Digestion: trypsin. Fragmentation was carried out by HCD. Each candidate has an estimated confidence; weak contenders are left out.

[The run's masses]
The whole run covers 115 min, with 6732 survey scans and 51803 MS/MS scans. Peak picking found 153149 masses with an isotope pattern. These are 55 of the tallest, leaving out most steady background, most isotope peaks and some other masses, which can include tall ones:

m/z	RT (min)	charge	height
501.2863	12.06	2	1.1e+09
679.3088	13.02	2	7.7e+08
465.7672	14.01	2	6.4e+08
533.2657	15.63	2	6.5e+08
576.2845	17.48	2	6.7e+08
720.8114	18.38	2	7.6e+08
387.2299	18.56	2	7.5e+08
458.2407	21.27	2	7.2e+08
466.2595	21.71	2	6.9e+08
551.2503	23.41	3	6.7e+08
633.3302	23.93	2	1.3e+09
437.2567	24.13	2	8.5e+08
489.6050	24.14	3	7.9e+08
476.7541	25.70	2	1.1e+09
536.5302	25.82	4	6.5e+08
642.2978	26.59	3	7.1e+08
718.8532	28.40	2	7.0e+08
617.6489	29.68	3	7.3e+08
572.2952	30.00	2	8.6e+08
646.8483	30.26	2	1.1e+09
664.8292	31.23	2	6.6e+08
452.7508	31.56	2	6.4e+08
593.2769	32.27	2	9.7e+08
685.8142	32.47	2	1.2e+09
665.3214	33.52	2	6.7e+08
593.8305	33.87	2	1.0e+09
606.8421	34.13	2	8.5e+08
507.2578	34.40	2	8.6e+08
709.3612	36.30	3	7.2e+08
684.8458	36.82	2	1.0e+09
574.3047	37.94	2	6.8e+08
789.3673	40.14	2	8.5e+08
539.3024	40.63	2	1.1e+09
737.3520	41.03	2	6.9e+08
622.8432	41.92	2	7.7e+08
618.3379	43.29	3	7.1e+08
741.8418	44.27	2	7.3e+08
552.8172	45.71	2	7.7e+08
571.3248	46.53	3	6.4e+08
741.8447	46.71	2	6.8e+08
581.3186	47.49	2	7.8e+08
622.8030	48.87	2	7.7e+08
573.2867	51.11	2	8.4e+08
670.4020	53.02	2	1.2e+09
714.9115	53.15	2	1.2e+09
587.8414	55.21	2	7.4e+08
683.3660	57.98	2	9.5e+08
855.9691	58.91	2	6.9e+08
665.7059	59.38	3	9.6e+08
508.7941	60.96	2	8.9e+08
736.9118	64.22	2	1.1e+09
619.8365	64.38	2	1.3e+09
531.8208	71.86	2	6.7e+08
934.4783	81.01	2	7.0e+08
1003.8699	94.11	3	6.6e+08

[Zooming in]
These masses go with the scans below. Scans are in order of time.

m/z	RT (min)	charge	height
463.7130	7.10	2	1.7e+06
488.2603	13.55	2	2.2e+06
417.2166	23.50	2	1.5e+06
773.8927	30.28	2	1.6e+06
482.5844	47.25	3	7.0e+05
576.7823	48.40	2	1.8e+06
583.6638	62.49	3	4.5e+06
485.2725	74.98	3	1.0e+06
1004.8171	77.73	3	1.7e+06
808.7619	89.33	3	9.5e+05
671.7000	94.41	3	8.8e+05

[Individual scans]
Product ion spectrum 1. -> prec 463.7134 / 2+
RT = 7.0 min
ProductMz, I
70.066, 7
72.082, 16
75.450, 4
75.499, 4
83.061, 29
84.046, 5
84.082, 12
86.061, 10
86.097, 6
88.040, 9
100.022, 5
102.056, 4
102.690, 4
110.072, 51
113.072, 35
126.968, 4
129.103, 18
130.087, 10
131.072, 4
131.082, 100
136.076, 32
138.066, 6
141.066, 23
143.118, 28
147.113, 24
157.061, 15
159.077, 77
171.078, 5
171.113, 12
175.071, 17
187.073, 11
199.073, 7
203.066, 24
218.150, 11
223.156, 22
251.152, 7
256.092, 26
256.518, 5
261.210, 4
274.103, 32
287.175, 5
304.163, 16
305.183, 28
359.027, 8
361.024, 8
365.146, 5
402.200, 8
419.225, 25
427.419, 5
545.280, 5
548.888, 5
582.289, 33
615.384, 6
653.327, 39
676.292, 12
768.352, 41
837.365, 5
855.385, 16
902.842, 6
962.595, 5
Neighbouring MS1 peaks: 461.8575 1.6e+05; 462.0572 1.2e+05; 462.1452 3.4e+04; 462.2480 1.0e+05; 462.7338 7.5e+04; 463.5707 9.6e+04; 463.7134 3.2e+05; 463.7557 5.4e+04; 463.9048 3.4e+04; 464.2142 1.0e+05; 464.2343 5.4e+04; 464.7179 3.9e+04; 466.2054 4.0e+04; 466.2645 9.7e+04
Putative peptide: ASDAYNSAK (0.99)
Peak labels:
mz,ion
84.082,immonium K-NH3
88.040,immonium D
129.103,y1-H2O+
130.087,y1-NH3+
131.082,a2+
136.076,immonium Y
141.066,b2-H2O+
147.113,y1+
159.077,b2+
175.071,int(SD-CO)
187.073,int(DA)
203.066,int(SD)
218.150,y2+
256.092,b3-H2O+
274.103,b3+
287.175,y3-H2O+
305.183,y3+
365.146,int(YNS)
402.200,y4-NH3+
419.225,y4+
582.289,y5+
653.327,y6+
768.352,y7+
855.385,y8+

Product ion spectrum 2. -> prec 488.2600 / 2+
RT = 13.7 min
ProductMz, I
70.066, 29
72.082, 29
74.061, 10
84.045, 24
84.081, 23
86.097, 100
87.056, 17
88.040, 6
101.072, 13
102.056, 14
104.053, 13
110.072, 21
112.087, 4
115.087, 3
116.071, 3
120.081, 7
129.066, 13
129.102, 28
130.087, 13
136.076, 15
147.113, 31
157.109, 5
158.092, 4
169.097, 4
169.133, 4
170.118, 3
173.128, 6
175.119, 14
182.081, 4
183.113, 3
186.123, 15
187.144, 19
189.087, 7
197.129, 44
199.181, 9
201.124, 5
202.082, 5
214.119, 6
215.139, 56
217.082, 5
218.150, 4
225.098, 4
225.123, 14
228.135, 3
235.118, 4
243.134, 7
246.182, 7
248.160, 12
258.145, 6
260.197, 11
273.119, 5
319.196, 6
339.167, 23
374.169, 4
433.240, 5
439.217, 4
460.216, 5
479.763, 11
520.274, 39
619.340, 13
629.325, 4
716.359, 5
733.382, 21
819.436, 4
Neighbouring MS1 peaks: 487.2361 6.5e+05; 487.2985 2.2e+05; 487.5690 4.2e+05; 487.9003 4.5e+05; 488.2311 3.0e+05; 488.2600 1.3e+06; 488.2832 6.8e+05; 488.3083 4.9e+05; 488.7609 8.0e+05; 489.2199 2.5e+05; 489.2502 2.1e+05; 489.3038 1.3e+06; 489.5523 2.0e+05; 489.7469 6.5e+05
Putative peptide: EINVSNATK (0.99)
Peak labels:
mz,ion
72.082,immonium V
74.061,immonium T
84.045,immonium E-H2O
84.081,immonium K-NH3
86.097,immonium L/I
87.056,immonium N
102.056,a1+
129.102,y1-H2O+
130.087,y1-NH3+
147.113,y1+
186.123,int(NV-CO)
202.082,int(SN)
214.119,int(NV)
215.139,a2+
225.123,b2-H2O+
228.135,int(IN)
243.134,b2+
248.160,y2+
273.119,int(SNA)
319.196,y3+
339.167,b3-H2O+
374.169,int(SNAT)
433.240,y4+
439.217,b4-NH3+
520.274,y5+
619.340,y6+
716.359,y7-NH3+
733.382,y7+

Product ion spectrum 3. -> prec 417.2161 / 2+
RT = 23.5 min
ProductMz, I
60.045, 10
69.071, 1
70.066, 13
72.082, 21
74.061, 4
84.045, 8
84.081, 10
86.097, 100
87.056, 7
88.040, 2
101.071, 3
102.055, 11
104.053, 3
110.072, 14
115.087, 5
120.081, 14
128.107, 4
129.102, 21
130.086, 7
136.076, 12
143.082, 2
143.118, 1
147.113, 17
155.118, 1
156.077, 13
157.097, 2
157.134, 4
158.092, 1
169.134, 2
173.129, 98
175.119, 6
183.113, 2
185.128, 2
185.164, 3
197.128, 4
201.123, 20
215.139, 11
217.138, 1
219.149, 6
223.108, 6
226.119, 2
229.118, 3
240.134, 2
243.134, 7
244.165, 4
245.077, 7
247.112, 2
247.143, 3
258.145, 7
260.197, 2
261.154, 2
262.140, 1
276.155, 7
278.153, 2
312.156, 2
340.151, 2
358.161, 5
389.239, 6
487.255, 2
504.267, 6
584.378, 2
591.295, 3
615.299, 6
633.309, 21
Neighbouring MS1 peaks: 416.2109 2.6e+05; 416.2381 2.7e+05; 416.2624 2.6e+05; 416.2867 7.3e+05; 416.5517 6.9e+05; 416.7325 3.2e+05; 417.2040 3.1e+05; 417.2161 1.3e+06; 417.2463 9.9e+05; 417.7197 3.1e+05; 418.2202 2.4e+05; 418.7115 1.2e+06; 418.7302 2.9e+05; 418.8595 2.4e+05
Putative peptide: SLEIDEK (0.95)
Peak labels:
mz,ion
60.045,a1+
84.045,immonium E-H2O
84.081,immonium K-NH3
86.097,immonium L/I
88.040,immonium D
102.055,immonium E
129.102,y1-H2O+
130.086,y1-NH3+
147.113,y1+
173.129,a2+
183.113,b2-H2O+
201.123,b2+
215.139,int(LE-CO)
229.118,int(ID)
243.134,int(LE)
245.077,int(DE)
258.145,y2-H2O+
276.155,y2+
312.156,b3-H2O+
340.151,int(EID-H2O)
358.161,int(EID)
504.267,y4+
615.299,y5-H2O+
633.309,y5+

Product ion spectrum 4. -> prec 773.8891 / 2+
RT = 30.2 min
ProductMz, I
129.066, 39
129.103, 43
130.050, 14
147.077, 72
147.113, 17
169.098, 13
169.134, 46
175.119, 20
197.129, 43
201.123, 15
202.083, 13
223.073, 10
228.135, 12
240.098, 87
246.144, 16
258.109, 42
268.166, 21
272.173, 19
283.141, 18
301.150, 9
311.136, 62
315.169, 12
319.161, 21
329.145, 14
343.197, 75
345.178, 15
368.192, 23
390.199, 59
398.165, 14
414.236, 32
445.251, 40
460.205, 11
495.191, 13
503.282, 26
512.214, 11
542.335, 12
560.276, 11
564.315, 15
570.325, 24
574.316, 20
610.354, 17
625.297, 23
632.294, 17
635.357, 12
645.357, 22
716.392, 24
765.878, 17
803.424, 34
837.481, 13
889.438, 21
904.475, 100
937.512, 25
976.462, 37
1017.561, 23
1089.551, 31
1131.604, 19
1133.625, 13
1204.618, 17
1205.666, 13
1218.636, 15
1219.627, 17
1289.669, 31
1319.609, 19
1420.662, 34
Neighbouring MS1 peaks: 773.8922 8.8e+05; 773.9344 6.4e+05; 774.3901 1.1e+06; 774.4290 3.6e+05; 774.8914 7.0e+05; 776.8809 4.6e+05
Putative peptide: EQASNITSAAAIAGDK (0.99)
Peak labels:
mz,ion
129.066,int(AG)
129.103,y1-H2O+
147.113,y1+
202.083,int(SN)
228.135,int(NI)
240.098,b2-H2O+
258.109,b2+
301.150,a3+
311.136,b3-H2O+
315.169,int(SNI)
319.161,y3+
329.145,b3+
390.199,y4+
398.165,b4-H2O+
503.282,y5+
512.214,b5-H2O+
574.316,y6+
625.297,b6-H2O+
645.357,y7+
716.392,y8+
803.424,y9+
904.475,y10+
1017.561,y11+
1131.604,y12+
1218.636,y13+
1289.669,y14+
Apparently also in the isolation window: KDVQVPAAQPVAPVQ, charge 2, m/z 773.93; its peaks: y1+ 147.077, y2+ 246.144, b3+ 343.197, y4+ 414.236, b5+ 570.325, y6+ 610.354, b9+ 937.512, b11+ 1133.625

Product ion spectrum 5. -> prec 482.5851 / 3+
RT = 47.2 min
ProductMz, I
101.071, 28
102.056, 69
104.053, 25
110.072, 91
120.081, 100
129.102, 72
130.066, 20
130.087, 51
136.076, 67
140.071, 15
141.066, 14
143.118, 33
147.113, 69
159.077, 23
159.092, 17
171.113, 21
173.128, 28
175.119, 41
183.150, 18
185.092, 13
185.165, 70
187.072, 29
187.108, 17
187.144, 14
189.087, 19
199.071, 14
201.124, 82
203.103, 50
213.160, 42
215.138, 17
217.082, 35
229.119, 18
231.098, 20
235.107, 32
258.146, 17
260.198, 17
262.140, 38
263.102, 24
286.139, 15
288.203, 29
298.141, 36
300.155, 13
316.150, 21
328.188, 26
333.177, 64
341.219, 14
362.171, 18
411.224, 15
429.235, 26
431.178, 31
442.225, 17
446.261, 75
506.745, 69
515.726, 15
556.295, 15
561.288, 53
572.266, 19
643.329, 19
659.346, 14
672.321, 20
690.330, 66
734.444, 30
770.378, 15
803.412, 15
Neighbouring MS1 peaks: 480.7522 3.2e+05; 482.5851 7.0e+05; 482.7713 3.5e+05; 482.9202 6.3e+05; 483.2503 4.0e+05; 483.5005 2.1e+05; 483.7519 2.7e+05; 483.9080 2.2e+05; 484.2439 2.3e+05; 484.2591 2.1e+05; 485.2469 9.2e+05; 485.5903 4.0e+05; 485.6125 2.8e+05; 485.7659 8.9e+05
Putative peptide: IVDTVDIEDIGEK (0.99)
Peak labels:
mz,ion
102.056,immonium E
129.102,y1-H2O+
130.087,y1-NH3+
147.113,y1+
185.165,a2+
213.160,b2+
258.146,y2-H2O+
286.139,int(DIG)
300.155,int(IGE)
316.150,y3-NH3+
328.188,b3+
333.177,y3+
411.224,b4-H2O+
429.235,b4+
431.178,int(DTVD)
446.261,y4+
561.288,y5+
643.329,b6+
672.321,y6-H2O+
690.330,y6+
803.412,y7+

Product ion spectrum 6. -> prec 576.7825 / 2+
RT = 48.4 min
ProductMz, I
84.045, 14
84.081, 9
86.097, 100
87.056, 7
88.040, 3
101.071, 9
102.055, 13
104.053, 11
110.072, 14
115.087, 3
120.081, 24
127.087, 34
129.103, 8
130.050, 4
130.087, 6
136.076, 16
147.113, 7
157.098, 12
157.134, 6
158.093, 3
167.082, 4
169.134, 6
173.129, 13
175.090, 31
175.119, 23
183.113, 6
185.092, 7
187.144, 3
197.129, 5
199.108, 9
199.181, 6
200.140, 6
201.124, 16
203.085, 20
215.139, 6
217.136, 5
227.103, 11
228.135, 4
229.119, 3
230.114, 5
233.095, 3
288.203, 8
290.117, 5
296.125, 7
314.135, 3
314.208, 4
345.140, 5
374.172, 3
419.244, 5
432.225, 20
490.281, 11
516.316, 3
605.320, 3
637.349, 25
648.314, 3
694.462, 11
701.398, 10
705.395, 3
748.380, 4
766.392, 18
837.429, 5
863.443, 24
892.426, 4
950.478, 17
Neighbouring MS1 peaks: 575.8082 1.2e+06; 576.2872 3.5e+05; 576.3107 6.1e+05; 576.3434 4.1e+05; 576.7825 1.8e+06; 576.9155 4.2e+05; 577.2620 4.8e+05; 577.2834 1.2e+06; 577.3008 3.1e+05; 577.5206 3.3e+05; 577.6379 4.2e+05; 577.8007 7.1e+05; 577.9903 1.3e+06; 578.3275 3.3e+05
Putative peptide: AMSPEFAMLR (0.99)
Peak labels:
mz,ion
84.045,immonium E-H2O
86.097,immonium L/I
102.055,immonium E
104.053,immonium M
120.081,immonium F
157.098,int(SP-CO)
158.093,y1-NH3+
167.082,int(SP-H2O)
175.090,a2+
175.119,y1+
185.092,int(SP)
199.108,int(PE-CO)
203.085,b2+
227.103,int(PE)
288.203,y2+
290.117,b3+
296.125,int(SPE-H2O)
314.135,int(SPE)
374.172,int(PEF)
419.244,y3+
432.225,y7++
490.281,y4+
637.349,y5+
748.380,y6-H2O+
766.392,y6+
863.443,y7+
950.478,y8+

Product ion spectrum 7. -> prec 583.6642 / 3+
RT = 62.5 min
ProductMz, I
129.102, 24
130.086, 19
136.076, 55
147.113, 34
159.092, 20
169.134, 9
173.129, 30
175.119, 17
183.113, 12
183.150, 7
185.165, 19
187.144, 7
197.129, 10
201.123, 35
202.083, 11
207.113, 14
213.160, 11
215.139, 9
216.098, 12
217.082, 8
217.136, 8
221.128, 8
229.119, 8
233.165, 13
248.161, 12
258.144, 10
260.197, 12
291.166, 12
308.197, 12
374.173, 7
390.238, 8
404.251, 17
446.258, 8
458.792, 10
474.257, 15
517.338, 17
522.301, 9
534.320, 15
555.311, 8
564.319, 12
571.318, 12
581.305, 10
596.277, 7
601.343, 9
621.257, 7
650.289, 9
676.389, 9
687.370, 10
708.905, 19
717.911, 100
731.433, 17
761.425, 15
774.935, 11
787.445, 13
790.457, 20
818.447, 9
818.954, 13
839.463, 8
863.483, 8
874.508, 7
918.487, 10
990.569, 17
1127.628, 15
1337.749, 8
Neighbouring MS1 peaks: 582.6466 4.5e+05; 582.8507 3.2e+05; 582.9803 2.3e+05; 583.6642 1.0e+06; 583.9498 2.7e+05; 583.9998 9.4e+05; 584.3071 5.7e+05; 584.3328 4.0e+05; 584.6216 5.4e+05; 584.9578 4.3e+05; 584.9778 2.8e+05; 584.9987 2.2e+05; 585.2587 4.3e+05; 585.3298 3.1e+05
Putative peptide: ISNPPIHTVAAMLGSLK (0.99)
Peak labels:
mz,ion
129.102,y1-H2O+
130.086,y1-NH3+
147.113,y1+
173.129,a2+
183.113,b2-H2O+
201.123,b2+
202.083,int(SN)
258.144,int(LGS)
260.197,y2+
308.197,int(PPI)
404.251,y4+
517.338,y5+
555.311,y11-H2O++
564.319,y11++
708.905,y14-H2O++
717.911,y14++
774.935,y15++
790.457,y8+
818.447,y16++
818.954,y16++ isotope
990.569,y10+
1127.628,y11+
1337.749,y13+

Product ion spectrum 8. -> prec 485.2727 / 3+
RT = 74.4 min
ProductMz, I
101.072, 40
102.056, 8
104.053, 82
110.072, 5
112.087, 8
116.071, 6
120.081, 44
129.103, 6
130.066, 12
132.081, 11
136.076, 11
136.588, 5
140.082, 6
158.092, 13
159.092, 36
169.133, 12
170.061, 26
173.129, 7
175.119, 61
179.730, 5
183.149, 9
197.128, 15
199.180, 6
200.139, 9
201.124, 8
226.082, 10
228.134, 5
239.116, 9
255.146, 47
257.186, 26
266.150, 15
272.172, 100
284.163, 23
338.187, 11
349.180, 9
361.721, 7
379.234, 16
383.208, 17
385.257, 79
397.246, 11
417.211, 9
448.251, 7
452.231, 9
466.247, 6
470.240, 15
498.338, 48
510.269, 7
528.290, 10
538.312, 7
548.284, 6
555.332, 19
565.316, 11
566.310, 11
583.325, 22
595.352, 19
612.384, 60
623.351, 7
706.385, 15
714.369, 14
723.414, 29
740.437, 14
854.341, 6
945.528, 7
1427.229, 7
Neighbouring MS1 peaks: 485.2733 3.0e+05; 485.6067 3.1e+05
Putative peptide: WPVSLMQNLLPR (0.98)
Peak labels:
mz,ion
101.072,immonium Q
104.053,immonium M
112.087,immonium R-NH3
136.588,y2++
158.092,y1-NH3+
159.092,immonium W
169.133,int(PV-CO)
173.129,int(SL-CO)
175.119,y1+
197.128,int(PV)
200.139,int(NL-CO)
201.124,int(SL)
228.134,int(NL)
255.146,y2-NH3+
266.150,int(PVS-H2O)
272.172,y2+
284.163,int(PVS)
383.208,b3+
385.257,y3+
397.246,int(PVSL)
452.231,b4-H2O+
470.240,b4+
498.338,y4+
555.332,a5+
565.316,b5-H2O+
583.325,b5+
595.352,y5-NH3+
612.384,y5+
714.369,b6+
723.414,y6-NH3+
740.437,y6+

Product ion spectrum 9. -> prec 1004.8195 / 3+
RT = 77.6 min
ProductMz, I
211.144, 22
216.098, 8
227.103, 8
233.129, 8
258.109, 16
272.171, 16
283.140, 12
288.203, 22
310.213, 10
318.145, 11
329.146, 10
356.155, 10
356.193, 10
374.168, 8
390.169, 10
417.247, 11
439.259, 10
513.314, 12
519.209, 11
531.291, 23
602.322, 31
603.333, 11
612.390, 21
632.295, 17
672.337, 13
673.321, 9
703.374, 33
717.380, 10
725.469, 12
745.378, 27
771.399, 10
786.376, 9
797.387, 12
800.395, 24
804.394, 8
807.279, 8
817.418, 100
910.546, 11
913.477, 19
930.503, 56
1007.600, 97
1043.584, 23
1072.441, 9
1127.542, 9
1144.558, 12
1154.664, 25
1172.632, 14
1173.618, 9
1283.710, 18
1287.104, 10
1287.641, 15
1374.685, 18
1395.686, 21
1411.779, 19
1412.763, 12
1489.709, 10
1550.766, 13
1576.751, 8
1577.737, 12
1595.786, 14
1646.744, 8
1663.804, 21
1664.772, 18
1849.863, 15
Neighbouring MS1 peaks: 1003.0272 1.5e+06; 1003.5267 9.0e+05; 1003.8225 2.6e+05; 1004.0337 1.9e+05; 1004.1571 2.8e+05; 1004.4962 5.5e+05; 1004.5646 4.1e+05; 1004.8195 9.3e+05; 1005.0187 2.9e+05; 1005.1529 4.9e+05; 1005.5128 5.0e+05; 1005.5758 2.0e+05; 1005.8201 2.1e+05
Putative peptide: ANSTPYGLSATVWSSDSDELLNTANELR as its M+1 isotope (0.99)
Peak labels:
mz,ion
216.098,int(NT)
288.203,y2+
318.145,int(PYG)
356.155,b4-H2O+
374.168,b4+
417.247,y3+
531.291,y4+
602.322,y5+
703.374,y6+
786.376,b8-H2O+
800.395,y7-NH3+
804.394,b8+
817.418,y7+
913.477,y8-NH3+
930.503,y8+
1043.584,y9+
1144.558,b12-H2O+
1172.632,y10+
1287.641,y11+
1374.685,y12+
1489.709,y13+
1576.751,y14+
1646.744,y15-NH3+
1663.804,y15+
1849.863,y16+

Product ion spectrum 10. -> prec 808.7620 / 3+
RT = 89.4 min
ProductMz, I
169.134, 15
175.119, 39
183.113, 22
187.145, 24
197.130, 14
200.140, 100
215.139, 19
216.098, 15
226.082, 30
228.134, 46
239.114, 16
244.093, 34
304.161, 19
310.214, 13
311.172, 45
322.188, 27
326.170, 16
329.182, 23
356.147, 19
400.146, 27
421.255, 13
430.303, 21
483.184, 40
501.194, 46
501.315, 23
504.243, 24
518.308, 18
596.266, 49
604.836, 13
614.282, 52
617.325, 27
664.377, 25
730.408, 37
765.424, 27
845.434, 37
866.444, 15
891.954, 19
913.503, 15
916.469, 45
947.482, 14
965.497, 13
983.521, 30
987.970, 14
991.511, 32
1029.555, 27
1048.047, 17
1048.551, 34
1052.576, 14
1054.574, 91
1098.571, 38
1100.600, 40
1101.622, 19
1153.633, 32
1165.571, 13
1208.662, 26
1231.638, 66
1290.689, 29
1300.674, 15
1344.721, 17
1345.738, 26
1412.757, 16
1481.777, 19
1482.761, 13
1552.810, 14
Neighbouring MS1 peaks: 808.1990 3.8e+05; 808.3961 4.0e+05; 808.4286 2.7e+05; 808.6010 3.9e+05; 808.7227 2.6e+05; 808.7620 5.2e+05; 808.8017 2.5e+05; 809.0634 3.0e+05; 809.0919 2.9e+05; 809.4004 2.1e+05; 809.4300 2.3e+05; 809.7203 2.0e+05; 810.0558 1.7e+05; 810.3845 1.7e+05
Putative peptide: NLTLAQTEAHIMALADILAEER as its M+1 isotope (0.99)
Peak labels:
mz,ion
175.119,y1+
187.145,int(LT-CO)
197.130,int(LT-H2O)
200.140,a2+
215.139,int(LT)
228.134,b2+
304.161,y2+
311.172,b3-H2O+
322.188,int(AHI)
329.182,b3+
504.243,y4+
617.325,y5+
730.408,y6+
845.434,y7+
891.954,y16++
916.469,y8+
947.482,y17-NH3++
991.511,y18++
1029.555,y9+
1048.047,y19++
1048.551,y19++ isotope
1098.571,y20++
1100.600,y10+
1231.638,y11+
1344.721,y12+
1481.777,y13+
1552.810,y14+

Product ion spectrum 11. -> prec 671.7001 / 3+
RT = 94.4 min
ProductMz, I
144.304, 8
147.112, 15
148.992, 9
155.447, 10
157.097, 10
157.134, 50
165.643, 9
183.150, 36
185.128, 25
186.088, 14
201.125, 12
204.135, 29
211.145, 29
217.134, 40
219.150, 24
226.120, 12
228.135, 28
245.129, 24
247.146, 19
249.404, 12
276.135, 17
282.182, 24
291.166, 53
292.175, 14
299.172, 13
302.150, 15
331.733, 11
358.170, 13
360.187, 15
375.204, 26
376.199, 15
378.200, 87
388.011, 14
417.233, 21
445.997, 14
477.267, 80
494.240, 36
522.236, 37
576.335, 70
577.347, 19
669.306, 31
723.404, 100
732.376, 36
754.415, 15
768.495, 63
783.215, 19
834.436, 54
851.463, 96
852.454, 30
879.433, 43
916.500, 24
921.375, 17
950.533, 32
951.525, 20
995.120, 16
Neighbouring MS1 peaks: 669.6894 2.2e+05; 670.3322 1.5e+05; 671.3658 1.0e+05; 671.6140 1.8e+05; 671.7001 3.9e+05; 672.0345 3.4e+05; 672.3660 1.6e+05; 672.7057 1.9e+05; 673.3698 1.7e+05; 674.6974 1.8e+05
Putative peptide: ALPLPFGGYFVQFVVSSGK (0.99)
Peak labels:
mz,ion
147.112,y1+
157.134,a2+
183.150,int(LP-CO)
185.128,b2+
204.135,y2+
211.145,int(LP)
217.134,int(PF-CO)
219.150,int(FV-CO)
228.135,int(VQ)
245.129,int(PF)
247.146,int(FV)
276.135,int(QF)
282.182,b3+
291.166,y3+
302.150,int(PFG)
360.187,y4-H2O+
375.204,int(FVQ)
378.200,y4+
417.233,y8-H2O++
477.267,y5+
522.236,int(PFGGY)
576.335,y6+
669.306,int(PFGGYF)
723.404,y7+
834.436,y8-NH3+
851.463,y8+
916.500,b9+
950.533,y9+

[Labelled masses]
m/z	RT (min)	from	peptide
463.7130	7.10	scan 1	ASDAYNSAK
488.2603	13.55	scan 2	EINVSNATK
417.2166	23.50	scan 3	SLEIDEK
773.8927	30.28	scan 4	EQASNITSAAAIAGDK
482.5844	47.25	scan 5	IVDTVDIEDIGEK
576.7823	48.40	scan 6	AMSPEFAMLR
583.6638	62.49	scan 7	ISNPPIHTVAAMLGSLK
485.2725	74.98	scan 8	WPVSLMQNLLPR
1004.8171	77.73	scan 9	ANSTPYGLSATVWSSDSDELLNTANELR as its M+1 isotope
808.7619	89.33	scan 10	NLTLAQTEAHIMALADILAEER as its M+1 isotope
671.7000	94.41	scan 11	ALPLPFGGYFVQFVVSSGK